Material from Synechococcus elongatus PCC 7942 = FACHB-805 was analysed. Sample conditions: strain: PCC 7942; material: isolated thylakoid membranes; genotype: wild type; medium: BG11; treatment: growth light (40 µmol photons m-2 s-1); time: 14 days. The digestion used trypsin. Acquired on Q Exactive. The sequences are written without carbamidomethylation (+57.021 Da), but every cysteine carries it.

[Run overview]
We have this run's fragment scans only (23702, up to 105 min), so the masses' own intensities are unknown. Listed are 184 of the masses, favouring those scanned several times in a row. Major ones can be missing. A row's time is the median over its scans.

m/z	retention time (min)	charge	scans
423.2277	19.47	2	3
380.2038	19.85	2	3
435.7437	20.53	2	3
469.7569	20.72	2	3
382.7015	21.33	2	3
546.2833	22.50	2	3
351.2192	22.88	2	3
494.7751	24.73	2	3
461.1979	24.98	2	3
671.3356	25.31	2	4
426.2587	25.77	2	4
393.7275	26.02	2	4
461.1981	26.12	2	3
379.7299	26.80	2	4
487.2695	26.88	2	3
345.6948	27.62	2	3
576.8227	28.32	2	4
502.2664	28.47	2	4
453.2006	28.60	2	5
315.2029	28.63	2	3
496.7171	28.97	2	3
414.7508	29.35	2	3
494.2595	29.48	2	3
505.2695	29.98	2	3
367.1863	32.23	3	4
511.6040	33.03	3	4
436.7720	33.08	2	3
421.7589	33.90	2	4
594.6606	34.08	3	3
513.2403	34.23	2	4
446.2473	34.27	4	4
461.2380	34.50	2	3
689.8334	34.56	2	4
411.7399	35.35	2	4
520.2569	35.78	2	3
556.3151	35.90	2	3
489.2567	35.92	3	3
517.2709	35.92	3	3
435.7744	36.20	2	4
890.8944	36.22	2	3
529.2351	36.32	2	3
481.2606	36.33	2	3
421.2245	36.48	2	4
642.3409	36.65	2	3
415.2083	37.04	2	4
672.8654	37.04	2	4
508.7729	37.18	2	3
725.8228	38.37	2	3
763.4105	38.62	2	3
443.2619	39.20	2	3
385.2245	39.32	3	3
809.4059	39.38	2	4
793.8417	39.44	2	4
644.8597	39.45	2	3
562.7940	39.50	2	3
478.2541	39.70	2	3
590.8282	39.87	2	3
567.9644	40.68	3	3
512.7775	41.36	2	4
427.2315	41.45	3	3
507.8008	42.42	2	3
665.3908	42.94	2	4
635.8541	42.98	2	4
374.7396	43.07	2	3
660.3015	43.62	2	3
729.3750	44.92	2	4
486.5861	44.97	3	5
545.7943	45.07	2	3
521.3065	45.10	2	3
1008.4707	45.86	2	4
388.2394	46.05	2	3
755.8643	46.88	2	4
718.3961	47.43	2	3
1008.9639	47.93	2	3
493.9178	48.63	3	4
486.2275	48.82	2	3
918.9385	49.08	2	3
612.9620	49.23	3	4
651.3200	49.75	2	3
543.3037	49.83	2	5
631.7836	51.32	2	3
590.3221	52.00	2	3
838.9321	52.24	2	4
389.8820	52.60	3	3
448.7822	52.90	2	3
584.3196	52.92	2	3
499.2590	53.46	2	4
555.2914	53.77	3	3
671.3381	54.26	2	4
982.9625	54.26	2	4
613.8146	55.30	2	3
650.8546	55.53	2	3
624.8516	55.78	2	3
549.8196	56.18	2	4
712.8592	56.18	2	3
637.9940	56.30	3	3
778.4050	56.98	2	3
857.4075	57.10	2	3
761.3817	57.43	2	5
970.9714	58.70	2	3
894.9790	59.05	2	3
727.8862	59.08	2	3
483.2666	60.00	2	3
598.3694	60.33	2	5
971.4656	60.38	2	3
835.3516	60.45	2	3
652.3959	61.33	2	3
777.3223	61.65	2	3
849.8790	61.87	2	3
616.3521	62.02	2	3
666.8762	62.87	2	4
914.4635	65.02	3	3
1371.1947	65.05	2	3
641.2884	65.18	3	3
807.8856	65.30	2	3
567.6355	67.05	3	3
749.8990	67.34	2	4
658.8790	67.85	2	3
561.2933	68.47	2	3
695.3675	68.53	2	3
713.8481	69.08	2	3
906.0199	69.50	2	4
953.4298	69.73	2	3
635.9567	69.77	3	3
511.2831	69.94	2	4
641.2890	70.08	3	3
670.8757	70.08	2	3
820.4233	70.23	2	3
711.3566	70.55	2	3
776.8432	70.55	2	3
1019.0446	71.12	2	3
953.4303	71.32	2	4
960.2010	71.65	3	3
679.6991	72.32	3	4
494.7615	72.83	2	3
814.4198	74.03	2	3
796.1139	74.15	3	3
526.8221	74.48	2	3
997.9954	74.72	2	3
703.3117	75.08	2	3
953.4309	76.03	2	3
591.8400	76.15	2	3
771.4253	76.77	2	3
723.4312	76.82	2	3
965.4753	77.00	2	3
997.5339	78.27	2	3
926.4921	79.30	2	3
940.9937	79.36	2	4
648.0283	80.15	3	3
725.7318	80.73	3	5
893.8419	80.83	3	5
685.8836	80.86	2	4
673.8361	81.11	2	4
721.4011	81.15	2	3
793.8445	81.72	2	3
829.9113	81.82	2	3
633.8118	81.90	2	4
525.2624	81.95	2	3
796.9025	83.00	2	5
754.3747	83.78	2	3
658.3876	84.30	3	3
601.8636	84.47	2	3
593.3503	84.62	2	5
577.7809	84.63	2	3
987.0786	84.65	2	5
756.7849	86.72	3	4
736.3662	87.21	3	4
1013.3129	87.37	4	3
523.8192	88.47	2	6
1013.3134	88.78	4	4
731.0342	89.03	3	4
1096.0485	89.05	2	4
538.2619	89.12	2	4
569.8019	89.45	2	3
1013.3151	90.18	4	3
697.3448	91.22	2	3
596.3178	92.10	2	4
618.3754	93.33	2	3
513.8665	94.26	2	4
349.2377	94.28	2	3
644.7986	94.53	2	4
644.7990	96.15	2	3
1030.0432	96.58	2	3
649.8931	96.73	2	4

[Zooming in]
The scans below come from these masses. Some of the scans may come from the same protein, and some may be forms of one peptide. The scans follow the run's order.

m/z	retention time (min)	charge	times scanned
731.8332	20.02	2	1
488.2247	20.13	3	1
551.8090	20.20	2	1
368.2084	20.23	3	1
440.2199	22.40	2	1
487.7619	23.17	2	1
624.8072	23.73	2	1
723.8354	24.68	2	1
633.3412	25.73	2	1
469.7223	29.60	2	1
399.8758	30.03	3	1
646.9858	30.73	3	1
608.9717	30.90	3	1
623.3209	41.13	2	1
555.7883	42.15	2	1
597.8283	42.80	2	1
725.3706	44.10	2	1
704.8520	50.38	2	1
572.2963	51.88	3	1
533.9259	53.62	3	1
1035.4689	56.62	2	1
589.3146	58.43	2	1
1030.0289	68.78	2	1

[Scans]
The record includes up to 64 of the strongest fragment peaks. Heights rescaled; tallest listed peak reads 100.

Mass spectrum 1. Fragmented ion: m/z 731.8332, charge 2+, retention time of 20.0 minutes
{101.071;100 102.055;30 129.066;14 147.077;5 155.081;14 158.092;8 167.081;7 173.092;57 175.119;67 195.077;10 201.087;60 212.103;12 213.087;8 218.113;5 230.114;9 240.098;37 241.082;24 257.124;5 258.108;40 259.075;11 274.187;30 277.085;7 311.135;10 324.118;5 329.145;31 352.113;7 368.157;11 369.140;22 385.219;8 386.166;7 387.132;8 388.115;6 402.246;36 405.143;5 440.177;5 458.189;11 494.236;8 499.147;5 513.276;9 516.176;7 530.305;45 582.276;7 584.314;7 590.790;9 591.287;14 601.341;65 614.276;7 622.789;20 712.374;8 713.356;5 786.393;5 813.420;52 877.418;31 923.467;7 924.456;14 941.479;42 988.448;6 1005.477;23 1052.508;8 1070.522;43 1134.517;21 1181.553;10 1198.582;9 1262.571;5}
Candidates:
* AEQEQM[Oxidation]EAQQVR	high
Source protein: Lipopolysaccharide assembly protein A domain-containing protein (Synpcc7942_1975, Q31LR4)
Fragment annotation: imm. Q = 101.071, imm. E = 102.055, y1-NH3 = 158.092, a2 = 173.092, y1 = 175.119, b2 = 201.087, int. EQ-CO = 230.114, int. EQ-H2O = 240.098, int. QQ = 257.124, int. EQ = 258.108, int. M[Oxidation]E-H2O = 259.075, y2 = 274.187, int. M[Oxidation]E = 277.085, b3-H2O = 311.135, b3 = 329.145, int. QEQ-H2O = 368.157, y3-NH3 = 385.219, int. QEQ = 386.166, int. EQM[Oxidation]-H2O = 387.132, y3 = 402.246, int. EQM[Oxidation] = 405.143, b4-H2O = 440.177, b4 = 458.189, y8-H2O++ = 494.236, y4-NH3 = 513.276, y4 = 530.305, y5-NH3 = 584.314, y5 = 601.341, y10-H2O++ = 622.789, y6-H2O = 712.374, y6-NH3 = 713.356, y7-CH4SO = 813.420, y7 = 877.418, y8-CH4SO = 941.479, y8-NH3 = 988.448, y8 = 1005.477, y9-CH4SO = 1070.522, y9 = 1134.517, y10-CH4SO = 1198.582, y10 = 1262.571

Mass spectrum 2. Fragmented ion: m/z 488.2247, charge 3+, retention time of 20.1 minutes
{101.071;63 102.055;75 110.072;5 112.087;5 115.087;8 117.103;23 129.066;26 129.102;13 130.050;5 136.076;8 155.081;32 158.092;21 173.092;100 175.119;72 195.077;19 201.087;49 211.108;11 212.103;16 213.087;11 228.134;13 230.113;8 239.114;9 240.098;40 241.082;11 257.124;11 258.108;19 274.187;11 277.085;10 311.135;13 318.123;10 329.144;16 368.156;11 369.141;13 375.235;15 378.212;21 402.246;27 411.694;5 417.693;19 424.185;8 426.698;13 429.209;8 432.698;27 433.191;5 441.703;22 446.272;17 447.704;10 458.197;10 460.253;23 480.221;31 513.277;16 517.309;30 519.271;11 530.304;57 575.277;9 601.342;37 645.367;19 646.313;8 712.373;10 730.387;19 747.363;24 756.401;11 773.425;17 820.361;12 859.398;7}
The same neutral mass as scan 1, at another charge and at about the same time. Recurring here: scan 1's b2, b3, y1, y2, y3, y4 and y5.
Candidates:
* AEQEQM[Oxidation]EAQQVR	high
Source protein: Lipopolysaccharide assembly protein A domain-containing protein (Synpcc7942_1975, Q31LR4)
Fragment annotation: imm. Q = 101.071, imm. E = 102.055, imm. R-NH3 = 112.087, y1-NH3 = 158.092, a2 = 173.092, y1 = 175.119, b2 = 201.087, y2 = 274.187, b3-H2O = 311.135, b3 = 329.144, y3 = 402.246, y4-NH3 = 513.277, y4 = 530.304, y5 = 601.342, y6-H2O = 712.373, y6 = 730.387

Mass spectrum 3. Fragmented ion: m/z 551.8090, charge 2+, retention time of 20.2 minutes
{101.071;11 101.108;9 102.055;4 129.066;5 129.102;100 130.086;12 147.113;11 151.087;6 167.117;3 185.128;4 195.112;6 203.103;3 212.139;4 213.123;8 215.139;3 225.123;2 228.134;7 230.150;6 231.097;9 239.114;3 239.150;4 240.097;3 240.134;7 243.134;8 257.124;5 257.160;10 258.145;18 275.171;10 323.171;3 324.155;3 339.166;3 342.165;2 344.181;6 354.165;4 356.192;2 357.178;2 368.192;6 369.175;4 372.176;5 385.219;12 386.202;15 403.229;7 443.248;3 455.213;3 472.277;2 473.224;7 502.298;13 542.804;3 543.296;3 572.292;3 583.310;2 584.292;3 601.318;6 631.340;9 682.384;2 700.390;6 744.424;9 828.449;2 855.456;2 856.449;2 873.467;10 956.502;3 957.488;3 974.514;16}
Candidates:
* KTELEVQQK	high
Source protein: Lipopolysaccharide assembly protein A domain-containing protein (Synpcc7942_1975, Q31LR4)
Fragment annotation: imm. Q = 101.071, a1 = 101.108, imm. E = 102.055, y1-H2O = 129.102, y1-NH3 = 130.086, y1 = 147.113, int. TE-CO = 203.103, b2-H2O = 212.139, b2-NH3 = 213.123, int. EL-CO = 215.139, int. EL-H2O = 225.123, int. VQ = 228.134, b2 = 230.150, int. TE = 231.097, int. EL = 243.134, int. QQ = 257.124, y2-H2O = 257.160, y2-NH3 = 258.145, y2 = 275.171, int. EVQ-H2O = 339.166, b3-NH3 = 342.165, int. TEL = 344.181, int. ELE-H2O = 354.165, int. VQQ = 356.192, int. EVQ = 357.178, int. ELE = 372.176, y3-H2O = 385.219, y3-NH3 = 386.202, y3 = 403.229, b4 = 472.277, int. TELE = 473.224, y4 = 502.298, precursor-H2O++ = 542.804, precursor-NH3++ = 543.296, b5-H2O = 583.310, b5-NH3 = 584.292, b5 = 601.318, y5 = 631.340, b6 = 700.390, y6 = 744.424, b7 = 828.449, y7-H2O = 855.456, y7 = 873.467, b8 = 956.502, y8-NH3 = 957.488, y8 = 974.514

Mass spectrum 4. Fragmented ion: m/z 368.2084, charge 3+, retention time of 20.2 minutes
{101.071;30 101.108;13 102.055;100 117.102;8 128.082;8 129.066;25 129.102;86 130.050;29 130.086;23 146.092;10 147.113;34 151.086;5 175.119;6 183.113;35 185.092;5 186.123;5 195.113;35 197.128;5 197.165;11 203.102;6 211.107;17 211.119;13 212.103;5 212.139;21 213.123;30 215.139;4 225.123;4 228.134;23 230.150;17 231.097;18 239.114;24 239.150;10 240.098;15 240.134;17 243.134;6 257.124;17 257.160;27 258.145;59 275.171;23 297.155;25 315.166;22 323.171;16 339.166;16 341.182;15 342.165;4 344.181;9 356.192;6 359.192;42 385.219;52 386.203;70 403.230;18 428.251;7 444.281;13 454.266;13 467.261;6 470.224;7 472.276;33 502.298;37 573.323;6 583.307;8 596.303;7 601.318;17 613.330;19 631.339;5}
Same neutral mass as scan 3, in a different charge state and at about the same time. Shared peaks include scan 3's b2, b4, b5, y1, y2, y3, y4 and y5.
Candidates:
* KTELEVQQK	high
Source protein: Lipopolysaccharide assembly protein A domain-containing protein (Synpcc7942_1975, Q31LR4)
Fragment annotation: imm. Q = 101.071, a1 = 101.108, imm. E = 102.055, y1-H2O = 129.102, y1-NH3 = 130.086, y1 = 147.113, b2-H2O = 212.139, b2-NH3 = 213.123, b2 = 230.150, y2-H2O = 257.160, y2-NH3 = 258.145, y2 = 275.171, b3-H2O = 341.182, b3-NH3 = 342.165, int. TEL = 344.181, int. VQQ = 356.192, b3 = 359.192, y3-H2O = 385.219, y3-NH3 = 386.203, y3 = 403.230, a4 = 444.281, b4-H2O = 454.266, b4 = 472.276, y4 = 502.298, a5 = 573.323, b5-H2O = 583.307, b5 = 601.318, y5-H2O = 613.330, y5 = 631.339

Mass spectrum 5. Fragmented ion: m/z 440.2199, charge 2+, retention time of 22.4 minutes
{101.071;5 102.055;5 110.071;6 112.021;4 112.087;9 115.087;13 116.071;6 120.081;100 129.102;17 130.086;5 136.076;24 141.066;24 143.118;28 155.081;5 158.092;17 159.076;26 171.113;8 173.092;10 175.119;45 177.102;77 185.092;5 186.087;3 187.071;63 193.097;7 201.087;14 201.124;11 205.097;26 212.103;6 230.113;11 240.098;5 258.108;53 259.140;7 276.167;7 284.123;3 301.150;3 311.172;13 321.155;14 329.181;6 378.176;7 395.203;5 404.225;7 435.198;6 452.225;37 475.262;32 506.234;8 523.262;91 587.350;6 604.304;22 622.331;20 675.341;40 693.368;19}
Candidates:
* GFAEAQTR	fairly high
Source protein: Lipid-A-disaccharide synthase (Synpcc7942_0121, Q31S16)
Fragment annotation: imm. Q = 101.071, imm. E = 102.055, imm. R-NH3 = 112.087, imm. F = 120.081, y1-NH3 = 158.092, y1 = 175.119, a2 = 177.102, b2 = 205.097, y2-NH3 = 259.140, y2 = 276.167, int. AQT = 301.150, y3 = 404.225, y4 = 475.262, y5 = 604.304, y6 = 675.341

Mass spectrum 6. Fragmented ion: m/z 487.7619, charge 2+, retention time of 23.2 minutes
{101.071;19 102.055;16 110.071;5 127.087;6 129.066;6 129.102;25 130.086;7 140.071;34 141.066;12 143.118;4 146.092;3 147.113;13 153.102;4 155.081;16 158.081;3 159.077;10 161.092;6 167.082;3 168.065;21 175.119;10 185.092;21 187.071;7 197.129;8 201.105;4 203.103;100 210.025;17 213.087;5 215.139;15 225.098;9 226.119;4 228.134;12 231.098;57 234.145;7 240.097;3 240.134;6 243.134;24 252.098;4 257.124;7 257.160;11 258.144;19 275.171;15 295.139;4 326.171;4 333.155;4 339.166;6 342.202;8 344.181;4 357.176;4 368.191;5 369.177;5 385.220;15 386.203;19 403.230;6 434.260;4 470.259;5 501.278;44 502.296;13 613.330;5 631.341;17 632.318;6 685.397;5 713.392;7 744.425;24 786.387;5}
Compared with scan 4, the neutral mass is about 128.09 Da lighter. Shared peaks include that scan's y1, y2, y3, y4 and y5. Shifted by that mass: scan 4's b3 to 231.098 (b2 here), b4 to 344.181 (b3 here).
Candidates:
* TELEVQQK	high
Source protein: Lipopolysaccharide assembly protein A domain-containing protein (Synpcc7942_1975, Q31LR4)
Fragment annotation: imm. Q = 101.071, imm. E = 102.055, y1-H2O = 129.102, y1-NH3 = 130.086, y1 = 147.113, a2 = 203.103, b2-H2O = 213.087, b2 = 231.098, y2-H2O = 257.160, y2-NH3 = 258.144, y2 = 275.171, b3-H2O = 326.171, int. EVQ-H2O = 339.166, int. LEV = 342.202, b3 = 344.181, int. EVQ = 357.176, y3-H2O = 385.220, y3-NH3 = 386.203, y3 = 403.230, int. LEVQ = 470.259, y4 = 502.296, y5-H2O = 613.330, y5 = 631.341, y6 = 744.425

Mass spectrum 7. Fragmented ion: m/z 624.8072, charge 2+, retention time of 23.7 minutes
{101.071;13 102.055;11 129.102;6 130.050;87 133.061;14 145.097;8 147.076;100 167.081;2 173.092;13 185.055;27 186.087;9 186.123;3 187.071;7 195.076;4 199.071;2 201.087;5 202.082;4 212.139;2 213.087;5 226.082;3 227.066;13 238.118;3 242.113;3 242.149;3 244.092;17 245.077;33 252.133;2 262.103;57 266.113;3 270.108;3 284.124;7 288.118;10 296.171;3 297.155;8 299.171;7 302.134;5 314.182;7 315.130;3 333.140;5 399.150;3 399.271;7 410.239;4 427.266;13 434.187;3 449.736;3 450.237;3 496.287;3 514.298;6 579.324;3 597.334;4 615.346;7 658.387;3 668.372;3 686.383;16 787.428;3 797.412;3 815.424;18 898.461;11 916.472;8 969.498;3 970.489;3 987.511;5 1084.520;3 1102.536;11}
Candidates:
* KGQLSTAETADQ	high
Source protein: Ribosome hibernation promoting factor (hpf, Q31KN7)
Fragment annotation: imm. Q = 101.071, imm. E = 102.055, y1-NH3 = 130.050, int. TA-CO = 145.097, y1 = 147.076, int. TA = 173.092, int. GQ = 186.087, b2 = 186.123, int. AD = 187.071, int. AE = 201.087, int. QL = 242.149, y2-H2O = 244.092, y2-NH3 = 245.077, y2 = 262.103, int. TAD-H2O = 270.108, int. TAE-H2O = 284.124, int. TAD = 288.118, b3-H2O = 296.171, b3-NH3 = 297.155, b6-H2O++ = 299.171, int. TAE = 302.134, b3 = 314.182, y3-H2O = 315.130, y3 = 333.140, a4 = 399.271, b4-NH3 = 410.239, b4 = 427.266, y4 = 434.187, b9-H2O++ = 449.736, b9-H2O++ isotope = 450.237, b5-H2O = 496.287, b5 = 514.298, b6-H2O = 597.334, b6 = 615.346, a7 = 658.387, b7-H2O = 668.372, b7 = 686.383, a8 = 787.428, b8-H2O = 797.412, b8 = 815.424, b9-H2O = 898.461, b9 = 916.472, b10-H2O = 969.498, b10-NH3 = 970.489, b10 = 987.511, b11-H2O = 1084.520, b11 = 1102.536

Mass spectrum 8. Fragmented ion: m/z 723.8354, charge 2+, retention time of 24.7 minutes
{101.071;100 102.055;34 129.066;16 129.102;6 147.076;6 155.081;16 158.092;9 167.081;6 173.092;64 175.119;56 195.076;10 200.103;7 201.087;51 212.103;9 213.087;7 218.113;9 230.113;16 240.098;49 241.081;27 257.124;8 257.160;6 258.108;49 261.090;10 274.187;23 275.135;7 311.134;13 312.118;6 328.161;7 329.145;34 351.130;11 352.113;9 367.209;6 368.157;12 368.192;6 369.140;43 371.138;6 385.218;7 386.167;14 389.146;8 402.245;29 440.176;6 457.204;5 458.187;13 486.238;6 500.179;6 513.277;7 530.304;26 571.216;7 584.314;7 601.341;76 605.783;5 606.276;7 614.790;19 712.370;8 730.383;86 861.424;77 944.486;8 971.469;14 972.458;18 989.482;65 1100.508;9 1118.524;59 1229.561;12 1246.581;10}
Compared with scan 1, the neutral mass is about 16.00 Da lighter. The peaks in common include that scan's b2, b3, b4, y1, y2, y3, y4 and y5. Moved by the same mass: scan 1's y7 to 861.424, y8 to 989.482, y9 to 1118.524, y10 to 1246.581.
Candidates:
* AEQEQMEAQQVR	high
Source protein: Lipopolysaccharide assembly protein A domain-containing protein (Synpcc7942_1975, Q31LR4)
Fragment annotation: imm. Q = 101.071, imm. E = 102.055, y1-NH3 = 158.092, a2 = 173.092, y1 = 175.119, int. AQ = 200.103, b2 = 201.087, int. EQ-CO = 230.113, int. EQ-H2O = 240.098, int. QQ = 257.124, y2-NH3 = 257.160, int. EQ = 258.108, int. ME = 261.090, y2 = 274.187, b3-H2O = 311.134, b3-NH3 = 312.118, int. AQQ = 328.161, b3 = 329.145, int. QEQ-H2O = 368.157, int. EQM-H2O = 371.138, y3-NH3 = 385.218, int. QEQ = 386.167, int. EQM = 389.146, y3 = 402.245, b4-H2O = 440.176, int. EAQQ = 457.204, b4 = 458.187, y8-H2O++ = 486.238, y4-NH3 = 513.277, y4 = 530.304, y5-NH3 = 584.314, y5 = 601.341, y10-H2O++ = 614.790, y6-H2O = 712.370, y6 = 730.383, y7 = 861.424, y8-H2O = 971.469, y8-NH3 = 972.458, y8 = 989.482, y9-H2O = 1100.508, y9 = 1118.524, y10-NH3 = 1229.561, y10 = 1246.581

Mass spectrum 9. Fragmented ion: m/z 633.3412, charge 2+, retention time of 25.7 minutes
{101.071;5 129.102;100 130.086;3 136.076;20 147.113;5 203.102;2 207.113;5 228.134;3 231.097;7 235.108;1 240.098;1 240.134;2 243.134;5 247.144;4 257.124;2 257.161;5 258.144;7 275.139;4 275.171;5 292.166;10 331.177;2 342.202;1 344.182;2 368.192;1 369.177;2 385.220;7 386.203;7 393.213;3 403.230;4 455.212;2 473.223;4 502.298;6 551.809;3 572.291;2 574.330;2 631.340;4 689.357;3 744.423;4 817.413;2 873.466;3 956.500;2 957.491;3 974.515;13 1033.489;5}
Relative to scan 3, the neutral mass is about 163.06 Da heavier. Recurring here: scan 3's y1, y2, y3, y4, y5, y6, y7 and y8. Moved by the same mass: that scan's b2 to 393.213 (b3 here).
Candidates:
* YKTELEVQQK	high
Source protein: Lipopolysaccharide assembly protein A domain-containing protein (Synpcc7942_1975, Q31LR4)
Fragment annotation: imm. Q = 101.071, y1-H2O = 129.102, y1-NH3 = 130.086, imm. Y = 136.076, y1 = 147.113, y2-H2O = 257.161, y2-NH3 = 258.144, b2-NH3 = 275.139, y2 = 275.171, b2 = 292.166, int. LEV = 342.202, int. TEL = 344.182, y3-H2O = 385.220, y3-NH3 = 386.203, b3 = 393.213, y3 = 403.230, int. TELE = 473.223, y4 = 502.298, y9++ = 551.809, y5 = 631.340, y6 = 744.423, y7 = 873.466, y8-H2O = 956.500, y8-NH3 = 957.491, y8 = 974.515

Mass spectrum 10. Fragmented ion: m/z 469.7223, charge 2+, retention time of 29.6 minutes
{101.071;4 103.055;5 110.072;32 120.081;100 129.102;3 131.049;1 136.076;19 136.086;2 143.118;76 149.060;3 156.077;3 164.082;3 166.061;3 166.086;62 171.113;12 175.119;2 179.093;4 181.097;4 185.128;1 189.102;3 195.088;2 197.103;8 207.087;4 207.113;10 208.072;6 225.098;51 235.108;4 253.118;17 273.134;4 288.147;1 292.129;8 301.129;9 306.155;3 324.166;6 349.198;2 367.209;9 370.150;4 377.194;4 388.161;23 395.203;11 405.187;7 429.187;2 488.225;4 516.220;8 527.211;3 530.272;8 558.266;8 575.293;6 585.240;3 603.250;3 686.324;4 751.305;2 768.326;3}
Candidates:
* AVSHYQSF	fairly high
Source protein: Ribosome hibernation promoting factor (hpf, Q31KN7)
Fragment annotation: imm. Q = 101.071, imm. H = 110.072, imm. F = 120.081, imm. Y = 136.076, a2 = 143.118, y1 = 166.086, b2 = 171.113, b4-H2O++ = 189.102, int. SH-CO = 197.103, int. SH-H2O = 207.087, int. SH = 225.098, y2-H2O = 235.108, y2 = 253.118, int. HY-CO = 273.134, int. YQ = 292.129, int. HY = 301.129, int. VSH-H2O = 306.155, int. VSH = 324.166, a4 = 367.209, int. SHY-H2O = 370.150, b4-H2O = 377.194, int. SHY = 388.161, b4 = 395.203, int. HYQ = 429.187, int. SHYQ = 516.220, y4-NH3 = 527.211, a5 = 530.272, b5 = 558.266, b6 = 686.324, y6-NH3 = 751.305, y6 = 768.326

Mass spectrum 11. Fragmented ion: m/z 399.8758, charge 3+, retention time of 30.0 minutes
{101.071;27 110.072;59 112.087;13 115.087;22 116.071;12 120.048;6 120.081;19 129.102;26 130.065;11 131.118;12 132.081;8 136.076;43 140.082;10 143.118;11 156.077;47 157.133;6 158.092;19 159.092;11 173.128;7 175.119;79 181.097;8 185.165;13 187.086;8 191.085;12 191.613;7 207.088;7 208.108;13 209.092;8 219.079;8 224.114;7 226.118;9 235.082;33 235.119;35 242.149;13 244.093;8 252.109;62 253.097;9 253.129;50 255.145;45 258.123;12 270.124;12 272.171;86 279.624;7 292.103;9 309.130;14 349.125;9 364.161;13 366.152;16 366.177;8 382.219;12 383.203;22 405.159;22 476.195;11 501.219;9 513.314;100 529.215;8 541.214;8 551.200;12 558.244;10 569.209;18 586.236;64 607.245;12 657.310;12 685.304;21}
Candidates:
* NHGGYGVIQPR	high
Source protein: Ribosome hibernation promoting factor (hpf, Q31KN7)
Fragment annotation: imm. Q = 101.071, imm. H = 110.072, imm. R-NH3 = 112.087, imm. Y = 136.076, y1-NH3 = 158.092, y1 = 175.119, a2 = 224.114, int. QP = 226.118, b2-NH3 = 235.082, int. IQ = 242.149, b2 = 252.109, y2-NH3 = 255.145, y2 = 272.171, b3-NH3 = 292.103, b3 = 309.130, b4-NH3 = 349.125, b4 = 366.152, y3-H2O = 382.219, y3-NH3 = 383.203, a5 = 501.219, y4 = 513.314, b5 = 529.215, a6 = 558.244, b6-NH3 = 569.209, b6 = 586.236, a7 = 657.310, b7 = 685.304

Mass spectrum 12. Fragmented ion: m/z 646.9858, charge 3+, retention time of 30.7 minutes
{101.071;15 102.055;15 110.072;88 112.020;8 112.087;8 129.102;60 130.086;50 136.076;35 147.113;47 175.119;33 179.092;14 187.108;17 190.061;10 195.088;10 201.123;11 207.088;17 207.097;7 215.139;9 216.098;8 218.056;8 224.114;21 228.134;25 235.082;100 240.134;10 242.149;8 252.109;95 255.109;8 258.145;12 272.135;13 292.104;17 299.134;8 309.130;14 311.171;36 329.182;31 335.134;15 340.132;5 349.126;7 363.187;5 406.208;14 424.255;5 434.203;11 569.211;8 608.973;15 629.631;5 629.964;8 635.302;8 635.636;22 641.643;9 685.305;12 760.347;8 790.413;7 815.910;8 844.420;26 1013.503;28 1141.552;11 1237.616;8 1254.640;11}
Relative to scan 11, this peptide measures about 741.33 Da heavier. The peaks in common include that scan's b2, b3 and b7. Shifted by that mass: that scan's y2 to 1013.503 (y9 here), y4 to 1254.640 (y11 here).
Candidates:
* NHGGYGVIQPRPEGNSEK	fairly high
Source protein: Ribosome hibernation promoting factor (hpf, Q31KN7)
Fragment annotation: imm. Q = 101.071, imm. E = 102.055, imm. H = 110.072, imm. R-NH3 = 112.087, y1-H2O = 129.102, y1-NH3 = 130.086, imm. Y = 136.076, y1 = 147.113, int. HG = 195.088, a2 = 224.114, b2-NH3 = 235.082, int. IQ = 242.149, b2 = 252.109, y2-H2O = 258.145, b3-NH3 = 292.104, b3 = 309.130, int. GGYG = 335.134, b4-NH3 = 349.126, y3 = 363.187, b6-NH3 = 569.211, y17+++ = 608.973, b7 = 685.305, y7 = 760.347, y15++ = 815.910, y16++ = 844.420, y9 = 1013.503, y10 = 1141.552, y11-NH3 = 1237.616, y11 = 1254.640

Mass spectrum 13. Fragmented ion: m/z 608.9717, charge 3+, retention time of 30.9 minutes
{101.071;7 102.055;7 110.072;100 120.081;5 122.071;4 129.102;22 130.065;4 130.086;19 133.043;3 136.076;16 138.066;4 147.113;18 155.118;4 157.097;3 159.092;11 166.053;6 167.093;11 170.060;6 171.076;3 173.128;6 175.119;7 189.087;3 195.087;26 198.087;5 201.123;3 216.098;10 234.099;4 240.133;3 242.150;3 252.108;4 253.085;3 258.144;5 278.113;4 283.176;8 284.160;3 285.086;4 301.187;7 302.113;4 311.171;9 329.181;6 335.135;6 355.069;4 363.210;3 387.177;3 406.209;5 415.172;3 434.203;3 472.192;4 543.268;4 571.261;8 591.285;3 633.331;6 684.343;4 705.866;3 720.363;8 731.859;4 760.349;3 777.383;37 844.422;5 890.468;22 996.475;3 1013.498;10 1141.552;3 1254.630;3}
Relative to scan 12, the neutral mass is about 114.04 Da lighter. Shared peaks include scan 12's y1, y7, y9, y10, y11 and y16++. Shifted by that mass: that scan's b3 to 195.087 (b2 here), b7 to 571.261 (b6 here).
Candidates:
* HGGYGVIQPRPEGNSEK	high
Source protein: Ribosome hibernation promoting factor (hpf, Q31KN7)
Fragment annotation: imm. Q = 101.071, imm. E = 102.055, imm. H = 110.072, y1-H2O = 129.102, y1-NH3 = 130.086, imm. Y = 136.076, y1 = 147.113, int. GV = 157.097, a2 = 167.093, b2 = 195.087, b3-H2O = 234.099, int. IQ = 242.150, b3 = 252.108, y2-H2O = 258.144, int. GGY = 278.113, int. GGYG = 335.135, a4 = 387.177, b4 = 415.172, b5 = 472.192, a6 = 543.268, b6 = 571.261, b7 = 684.343, y13++ = 705.866, b14++ = 731.859, y7 = 760.349, y16++ = 844.422, y9-NH3 = 996.475, y9 = 1013.498, y10 = 1141.552, y11 = 1254.630

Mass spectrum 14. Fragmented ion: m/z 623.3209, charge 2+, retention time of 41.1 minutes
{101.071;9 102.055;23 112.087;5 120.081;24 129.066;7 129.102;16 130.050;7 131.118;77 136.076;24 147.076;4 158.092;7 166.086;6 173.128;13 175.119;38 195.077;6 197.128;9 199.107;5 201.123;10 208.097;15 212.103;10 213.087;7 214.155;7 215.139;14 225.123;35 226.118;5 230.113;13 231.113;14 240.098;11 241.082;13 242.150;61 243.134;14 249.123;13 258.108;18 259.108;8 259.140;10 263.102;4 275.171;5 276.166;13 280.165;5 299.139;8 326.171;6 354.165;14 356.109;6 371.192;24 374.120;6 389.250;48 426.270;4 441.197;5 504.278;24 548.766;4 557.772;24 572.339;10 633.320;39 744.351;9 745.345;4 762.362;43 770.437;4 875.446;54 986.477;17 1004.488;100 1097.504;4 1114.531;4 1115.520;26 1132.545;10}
Candidates:
* IQELEEDLTR	high
Source protein: Lipopolysaccharide assembly protein A domain-containing protein (Synpcc7942_1975, Q31LR4)
Fragment annotation: imm. Q = 101.071, imm. E = 102.055, imm. R-NH3 = 112.087, y1-NH3 = 158.092, y1 = 175.119, int. LT-H2O = 197.128, a2 = 214.155, int. LT = 215.139, b2-NH3 = 225.123, int. QE-CO = 230.113, int. QE-H2O = 240.098, b2 = 242.150, int. EL = 243.134, int. QE = 258.108, y2-NH3 = 259.140, y2 = 276.166, b3-NH3 = 354.165, int. EED-H2O = 356.109, b3 = 371.192, int. EED = 374.120, y3 = 389.250, y4 = 504.278, y9-H2O++ = 557.772, y5 = 633.320, y6-H2O = 744.351, y6 = 762.362, y7 = 875.446, y8-H2O = 986.477, y8 = 1004.488, y9-H2O = 1114.531, y9-NH3 = 1115.520, y9 = 1132.545

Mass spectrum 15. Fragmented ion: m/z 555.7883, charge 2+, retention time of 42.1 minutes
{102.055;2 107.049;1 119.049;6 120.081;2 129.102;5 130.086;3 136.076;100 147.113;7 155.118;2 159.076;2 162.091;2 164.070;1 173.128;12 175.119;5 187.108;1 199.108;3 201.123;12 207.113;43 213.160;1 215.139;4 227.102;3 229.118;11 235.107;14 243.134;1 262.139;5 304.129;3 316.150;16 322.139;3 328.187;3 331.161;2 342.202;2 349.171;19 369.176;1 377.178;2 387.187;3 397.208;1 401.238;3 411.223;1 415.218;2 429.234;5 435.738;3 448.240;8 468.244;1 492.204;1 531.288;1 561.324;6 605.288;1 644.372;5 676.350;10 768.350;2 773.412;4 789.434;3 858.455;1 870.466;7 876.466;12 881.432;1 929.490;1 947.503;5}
Candidates:
* YASIDLVSDK	high
Source protein: Ribosome hibernation promoting factor (hpf, Q31KN7)
Fragment annotation: y1-H2O = 129.102, y1-NH3 = 130.086, imm. Y = 136.076, y1 = 147.113, int. AS = 159.076, int. SI-CO = 173.128, int. VS = 187.108, int. SI = 201.123, a2 = 207.113, int. LV = 213.160, int. ID = 229.118, b2 = 235.107, y2 = 262.139, b3-H2O = 304.129, int. SID = 316.150, b3 = 322.139, int. DLV = 328.187, y3-H2O = 331.161, int. IDL = 342.202, y3 = 349.171, int. ASID = 387.187, int. DLVS = 415.218, int. SIDL = 429.234, y4 = 448.240, y5 = 561.324, y6 = 676.350, y7 = 789.434, y8-H2O = 858.455, y8 = 876.466, y9-H2O = 929.490, y9 = 947.503

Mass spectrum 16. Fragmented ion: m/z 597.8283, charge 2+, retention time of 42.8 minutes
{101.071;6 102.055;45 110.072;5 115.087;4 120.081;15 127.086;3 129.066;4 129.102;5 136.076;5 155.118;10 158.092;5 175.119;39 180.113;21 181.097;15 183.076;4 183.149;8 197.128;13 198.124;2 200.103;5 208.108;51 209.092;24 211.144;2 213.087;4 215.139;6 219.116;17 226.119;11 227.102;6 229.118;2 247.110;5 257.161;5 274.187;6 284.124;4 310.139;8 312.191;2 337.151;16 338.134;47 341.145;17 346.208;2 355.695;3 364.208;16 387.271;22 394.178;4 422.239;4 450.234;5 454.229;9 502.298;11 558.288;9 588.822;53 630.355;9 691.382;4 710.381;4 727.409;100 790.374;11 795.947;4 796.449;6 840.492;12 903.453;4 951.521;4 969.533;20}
Candidates:
* QPELPQDIVR	high
Source protein: Ribosome hibernation promoting factor (hpf, Q31KN7)
Fragment annotation: a1 = 101.071, imm. E = 102.055, y1-NH3 = 158.092, y1 = 175.119, int. LP-CO = 183.149, a2 = 198.124, b2-H2O = 208.108, b2-NH3 = 209.092, int. LP = 211.144, b2 = 226.119, int. PE = 227.102, int. DI = 229.118, y2-NH3 = 257.161, y2 = 274.187, b3-H2O = 337.151, b3-NH3 = 338.134, int. PQD = 341.145, y6-NH3++ = 355.695, y6++ = 364.208, y3 = 387.271, b4-H2O = 450.234, int. LPQD = 454.229, y4 = 502.298, precursor-H2O++ = 588.822, y5 = 630.355, y6-NH3 = 710.381, y6 = 727.409, b7-H2O = 790.374, y7 = 840.492, b8-H2O = 903.453, y8-H2O = 951.521, y8 = 969.533

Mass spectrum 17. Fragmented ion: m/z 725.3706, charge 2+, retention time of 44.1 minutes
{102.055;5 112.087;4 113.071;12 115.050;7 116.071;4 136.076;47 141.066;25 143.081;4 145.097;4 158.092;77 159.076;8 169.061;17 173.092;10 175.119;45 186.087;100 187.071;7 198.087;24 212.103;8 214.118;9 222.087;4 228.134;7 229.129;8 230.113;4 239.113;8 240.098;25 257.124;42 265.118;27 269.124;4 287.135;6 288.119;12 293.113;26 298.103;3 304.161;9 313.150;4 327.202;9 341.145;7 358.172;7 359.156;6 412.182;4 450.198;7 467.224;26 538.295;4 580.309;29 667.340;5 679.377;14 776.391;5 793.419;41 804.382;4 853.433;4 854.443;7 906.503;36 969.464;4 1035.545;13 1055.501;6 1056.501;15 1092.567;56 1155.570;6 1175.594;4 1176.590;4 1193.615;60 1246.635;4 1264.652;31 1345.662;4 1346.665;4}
Candidates:
* NAATGEINVIYER	high
Source protein: Ribosome hibernation promoting factor (hpf, Q31KN7)
Fragment annotation: imm. E = 102.055, imm. R-NH3 = 112.087, imm. Y = 136.076, int. TG-H2O = 141.066, int. AA = 143.081, int. AT-CO = 145.097, a2 = 158.092, int. TG = 159.076, b2-NH3 = 169.061, int. AT = 173.092, y1 = 175.119, b2 = 186.087, int. GE = 187.071, int. ATG-H2O = 212.103, int. NV = 214.118, int. IN = 228.134, a3 = 229.129, int. ATG = 230.113, b3-H2O = 239.113, b3-NH3 = 240.098, b3 = 257.124, int. YE-CO = 265.118, y2-NH3 = 287.135, int. TGE = 288.119, int. YE = 293.113, y2 = 304.161, int. INV = 327.202, b4-NH3 = 341.145, b4 = 358.172, int. ATGE = 359.156, y3-NH3 = 450.198, y3 = 467.224, y4 = 580.309, y5 = 679.377, y6-NH3 = 776.391, y6 = 793.419, y7 = 906.503, y8 = 1035.545, y9 = 1092.567, y10-NH3 = 1176.590, y10 = 1193.615, y11-H2O = 1246.635, y11 = 1264.652

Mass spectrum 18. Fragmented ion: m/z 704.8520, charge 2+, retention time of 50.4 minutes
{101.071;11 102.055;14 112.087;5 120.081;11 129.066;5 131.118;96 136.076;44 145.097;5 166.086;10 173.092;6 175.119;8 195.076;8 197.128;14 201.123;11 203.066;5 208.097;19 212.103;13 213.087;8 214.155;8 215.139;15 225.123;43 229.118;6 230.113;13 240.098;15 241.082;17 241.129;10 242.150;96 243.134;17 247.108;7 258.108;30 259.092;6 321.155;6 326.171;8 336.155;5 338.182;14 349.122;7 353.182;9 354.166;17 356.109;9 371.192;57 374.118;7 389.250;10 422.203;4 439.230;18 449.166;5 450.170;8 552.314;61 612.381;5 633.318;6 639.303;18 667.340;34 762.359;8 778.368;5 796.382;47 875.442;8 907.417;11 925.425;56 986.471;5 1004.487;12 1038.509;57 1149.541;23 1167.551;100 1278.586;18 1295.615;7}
Against scan 14, the neutral mass is about 163.06 Da heavier. Shared peaks include that scan's b2 and b3. Moved by the same mass: scan 14's y1 to 338.182 (y2 here), y2 to 439.230 (y3 here), y3 to 552.314 (y4 here), y4 to 667.340 (y5 here), y5 to 796.382 (y6 here).
Candidates:
* IQELEEDLTRY	high
Source protein: Lipopolysaccharide assembly protein A domain-containing protein (Synpcc7942_1975, Q31LR4)
Fragment annotation: imm. Q = 101.071, imm. E = 102.055, imm. R-NH3 = 112.087, imm. Y = 136.076, int. LT-H2O = 197.128, int. DL-CO = 201.123, a2 = 214.155, int. LT = 215.139, b2-NH3 = 225.123, int. DL = 229.118, int. QE-CO = 230.113, int. QE-H2O = 240.098, int. EE-H2O = 241.082, b2 = 242.150, int. EL = 243.134, int. QE = 258.108, int. EE = 259.092, y2-NH3 = 321.155, y2 = 338.182, b3-H2O = 353.182, b3-NH3 = 354.166, int. EED-H2O = 356.109, b3 = 371.192, int. EED = 374.118, y3-NH3 = 422.203, y3 = 439.230, y4 = 552.314, y10-H2O++ = 639.303, y5 = 667.340, y6-H2O = 778.368, y6 = 796.382, y7-H2O = 907.417, y7 = 925.425, y8 = 1038.509, y9-H2O = 1149.541, y9 = 1167.551, y10-NH3 = 1278.586, y10 = 1295.615

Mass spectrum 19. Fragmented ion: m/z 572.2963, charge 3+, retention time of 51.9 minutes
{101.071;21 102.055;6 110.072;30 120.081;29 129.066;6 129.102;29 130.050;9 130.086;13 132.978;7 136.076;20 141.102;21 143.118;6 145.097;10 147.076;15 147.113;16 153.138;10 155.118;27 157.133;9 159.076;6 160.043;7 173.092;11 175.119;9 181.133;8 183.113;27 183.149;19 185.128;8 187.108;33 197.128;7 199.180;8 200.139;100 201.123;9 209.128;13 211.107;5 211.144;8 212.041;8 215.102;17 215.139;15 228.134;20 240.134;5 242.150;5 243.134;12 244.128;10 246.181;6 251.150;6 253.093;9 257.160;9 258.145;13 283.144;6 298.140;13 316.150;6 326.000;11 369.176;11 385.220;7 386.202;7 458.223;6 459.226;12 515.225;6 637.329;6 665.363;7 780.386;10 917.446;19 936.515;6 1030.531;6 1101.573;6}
Candidates:
* NIDVTAAIHDYVQQK	high
Source protein: Ribosome hibernation promoting factor (hpf, Q31KN7)
Fragment annotation: imm. Q = 101.071, imm. H = 110.072, y1-H2O = 129.102, y1-NH3 = 130.086, imm. Y = 136.076, y1 = 147.113, a2 = 200.139, b2-NH3 = 211.107, b2 = 228.134, int. TAA = 244.128, y2-H2O = 257.160, y2-NH3 = 258.145, int. DVT-H2O = 298.140, int. DVT = 316.150, y3-H2O = 385.220, y3-NH3 = 386.202, y7++ = 459.226, int. HDYV = 515.225, y11++ = 637.329, y5 = 665.363, y6 = 780.386, y7 = 917.446, y8 = 1030.531, y9 = 1101.573

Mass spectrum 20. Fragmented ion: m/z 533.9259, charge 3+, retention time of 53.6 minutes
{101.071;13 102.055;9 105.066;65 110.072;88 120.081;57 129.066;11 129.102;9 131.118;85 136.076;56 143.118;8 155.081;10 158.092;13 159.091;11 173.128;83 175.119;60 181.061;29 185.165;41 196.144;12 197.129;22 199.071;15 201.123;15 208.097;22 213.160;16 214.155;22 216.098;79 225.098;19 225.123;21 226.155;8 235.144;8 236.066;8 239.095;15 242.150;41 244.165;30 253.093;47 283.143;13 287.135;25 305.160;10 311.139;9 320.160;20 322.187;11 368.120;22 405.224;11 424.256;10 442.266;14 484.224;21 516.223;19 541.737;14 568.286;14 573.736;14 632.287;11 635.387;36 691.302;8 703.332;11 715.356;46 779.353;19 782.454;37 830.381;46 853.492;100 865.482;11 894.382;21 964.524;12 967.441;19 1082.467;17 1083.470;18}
Candidates:
* LQLVDHDFYM[Oxidation]FR	high
Source protein: Ribosome hibernation promoting factor (hpf, Q31KN7)
Fragment annotation: imm. Q = 101.071, imm. H = 110.072, imm. F = 120.081, imm. Y = 136.076, y1-NH3 = 158.092, y1 = 175.119, a2 = 214.155, b2-NH3 = 225.123, b2 = 242.150, y2-NH3 = 305.160, y2 = 322.187, int. DHD = 368.120, y3-CH4SO = 405.224, y7-CH4SO++ = 484.224, y7++ = 516.223, y8-CH4SO++ = 541.737, y4-CH4SO = 568.286, y8++ = 573.736, y4 = 632.287, y5-CH4SO = 715.356, y5 = 779.353, y6-CH4SO = 830.381, y6 = 894.382, y7-CH4SO = 967.441, y8-CH4SO = 1082.467, y8-CH4SO isotope = 1083.470

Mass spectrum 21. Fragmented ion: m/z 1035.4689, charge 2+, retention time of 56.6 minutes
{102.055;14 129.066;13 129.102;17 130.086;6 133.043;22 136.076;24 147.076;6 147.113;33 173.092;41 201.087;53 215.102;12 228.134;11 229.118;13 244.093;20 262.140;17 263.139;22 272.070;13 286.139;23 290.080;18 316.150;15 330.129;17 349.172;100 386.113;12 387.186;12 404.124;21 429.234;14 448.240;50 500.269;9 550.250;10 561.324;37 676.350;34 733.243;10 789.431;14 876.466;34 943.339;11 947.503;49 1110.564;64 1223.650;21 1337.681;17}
Relative to scan 15, this peptide measures about 959.36 Da heavier. Shared peaks include that scan's y2, y3, y4, y5, y6, y7, y8 and y9.
Candidates:
* AEECNENLYASIDLVSDK	high
Source protein: Ribosome hibernation promoting factor (hpf, Q31KN7)
Fragment annotation: imm. E = 102.055, y1-H2O = 129.102, y1-NH3 = 130.086, imm. C(cam) = 133.043, imm. Y = 136.076, y1 = 147.113, a2 = 173.092, b2 = 201.087, int. NL = 228.134, int. ID = 229.118, int. NE = 244.093, y2 = 262.140, int. EC-H2O = 272.070, int. EC = 290.080, int. SID = 316.150, b3 = 330.129, y3 = 349.172, int. ECN-H2O = 386.113, int. ASID = 387.186, int. ECN = 404.124, int. SIDL = 429.234, y4 = 448.240, y5 = 561.324, y6 = 676.350, b6 = 733.243, y7 = 789.431, y8 = 876.466, b8-NH3 = 943.339, y9 = 947.503, y10 = 1110.564, y11 = 1223.650, y12 = 1337.681

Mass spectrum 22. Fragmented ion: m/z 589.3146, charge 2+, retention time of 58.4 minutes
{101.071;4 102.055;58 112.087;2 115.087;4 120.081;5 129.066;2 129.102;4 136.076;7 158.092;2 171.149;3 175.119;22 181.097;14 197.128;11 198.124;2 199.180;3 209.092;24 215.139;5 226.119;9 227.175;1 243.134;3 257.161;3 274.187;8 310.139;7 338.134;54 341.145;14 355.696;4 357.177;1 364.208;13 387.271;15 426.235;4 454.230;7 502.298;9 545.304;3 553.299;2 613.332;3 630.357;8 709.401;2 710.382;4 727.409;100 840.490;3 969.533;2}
Relative to scan 16, this peptide measures about 17.03 Da lighter. The peaks in common include that scan's y2, y3, y4, y5, y6, y6++, y7 and y8. Shifted by that mass: that scan's b2 to 209.092.
Candidates:
* [Gln->pyro-Glu]-QPELPQDIVR	high
Source protein: Ribosome hibernation promoting factor (hpf, Q31KN7)
Fragment annotation: imm. Q = 101.071, imm. E = 102.055, imm. R-NH3 = 112.087, y1-NH3 = 158.092, y1 = 175.119, a2 = 181.097, int. PQ-CO = 198.124, b2 = 209.092, int. EL-CO = 215.139, int. PQ = 226.119, int. EL = 243.134, y2-NH3 = 257.161, y2 = 274.187, a3 = 310.139, b3 = 338.134, int. PQD = 341.145, y6-NH3++ = 355.696, int. QDI = 357.177, y6++ = 364.208, y3 = 387.271, int. LPQD = 454.230, y4 = 502.298, int. PQDIV = 553.299, y5-NH3 = 613.332, y5 = 630.357, y6-H2O = 709.401, y6-NH3 = 710.382, y6 = 727.409, y7 = 840.490, y8 = 969.533

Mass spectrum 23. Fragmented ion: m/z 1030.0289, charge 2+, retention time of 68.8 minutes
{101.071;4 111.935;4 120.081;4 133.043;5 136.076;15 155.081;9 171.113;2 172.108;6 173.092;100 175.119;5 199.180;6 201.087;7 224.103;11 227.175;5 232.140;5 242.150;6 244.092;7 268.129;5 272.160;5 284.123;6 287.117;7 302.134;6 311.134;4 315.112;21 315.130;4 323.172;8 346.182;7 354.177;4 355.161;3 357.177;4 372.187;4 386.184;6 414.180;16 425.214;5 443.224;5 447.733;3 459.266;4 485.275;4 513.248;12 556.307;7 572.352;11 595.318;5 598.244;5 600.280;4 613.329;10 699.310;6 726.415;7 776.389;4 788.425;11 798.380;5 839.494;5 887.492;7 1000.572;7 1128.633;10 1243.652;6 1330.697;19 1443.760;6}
Candidates:
* AETADQLSDGALVTDLLNGR	fairly high
Source protein: Ribosome hibernation promoting factor (hpf, Q31KN7)
Fragment annotation: imm. Q = 101.071, a2 = 173.092, y1 = 175.119, int. LL-CO = 199.180, b2 = 201.087, int. LL = 227.175, y2 = 232.140, int. QL = 242.150, int. DQ = 244.092, b3-H2O = 284.123, b3 = 302.134, int. ADQ = 315.130, y3 = 346.182, b4-H2O = 355.161, int. DQL = 357.177, y4 = 459.266, y11-NH3++ = 556.307, y5 = 572.352, b6-H2O = 598.244, y12-H2O++ = 613.329, y7 = 788.425, y8 = 887.492, y9 = 1000.572, y11 = 1128.633, y12 = 1243.652, y13 = 1330.697

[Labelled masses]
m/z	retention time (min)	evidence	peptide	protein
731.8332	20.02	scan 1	AEQEQM[Oxidation]EAQQVR	Lipopolysaccharide assembly protein A domain-containing protein (Q31LR4)
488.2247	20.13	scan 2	AEQEQM[Oxidation]EAQQVR	Lipopolysaccharide assembly protein A domain-containing protein (Q31LR4)
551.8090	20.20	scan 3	KTELEVQQK	Lipopolysaccharide assembly protein A domain-containing protein (Q31LR4)
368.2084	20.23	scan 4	KTELEVQQK	Lipopolysaccharide assembly protein A domain-containing protein (Q31LR4)
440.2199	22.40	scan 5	GFAEAQTR	Lipid-A-disaccharide synthase (Q31S16)
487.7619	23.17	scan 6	TELEVQQK	Lipopolysaccharide assembly protein A domain-containing protein (Q31LR4)
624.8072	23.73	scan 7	KGQLSTAETADQ	hpf
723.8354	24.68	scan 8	AEQEQMEAQQVR	Lipopolysaccharide assembly protein A domain-containing protein (Q31LR4)
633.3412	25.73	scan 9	YKTELEVQQK	Lipopolysaccharide assembly protein A domain-containing protein (Q31LR4)
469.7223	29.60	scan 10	AVSHYQSF	hpf
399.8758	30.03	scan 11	NHGGYGVIQPR	hpf
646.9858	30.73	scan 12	NHGGYGVIQPRPEGNSEK	hpf
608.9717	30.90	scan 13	HGGYGVIQPRPEGNSEK	hpf
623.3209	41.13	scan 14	IQELEEDLTR	Lipopolysaccharide assembly protein A domain-containing protein (Q31LR4)
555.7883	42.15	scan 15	YASIDLVSDK	hpf
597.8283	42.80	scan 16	QPELPQDIVR	hpf
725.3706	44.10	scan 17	NAATGEINVIYER	hpf
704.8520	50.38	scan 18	IQELEEDLTRY	Lipopolysaccharide assembly protein A domain-containing protein (Q31LR4)
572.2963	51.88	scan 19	NIDVTAAIHDYVQQK	hpf
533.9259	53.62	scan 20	LQLVDHDFYM[Oxidation]FR	hpf
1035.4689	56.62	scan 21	AEECNENLYASIDLVSDK	hpf
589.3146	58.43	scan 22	[Gln->pyro-Glu]-QPELPQDIVR	hpf
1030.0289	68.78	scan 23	AETADQLSDGALVTDLLNGR	hpf

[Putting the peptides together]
- Scans 1, 2, 3, 4, 6, 8, 9, 14 and 18: 6 peptides of Lipopolysaccharide assembly protein A domain-containing protein (Synpcc7942_1975, Q31LR4). These scans cover residues 73-104 of its 117 residues.
- Scans 7, 10, 11, 12, 13, 15, 16, 17, 19, 20, 21, 22 and 23: 12 peptides of Ribosome hibernation promoting factor (hpf, Q31KN7). These scans cover residues 9-23, 27-34, 69-86, 102-137 and 155-197 of its 207 residues.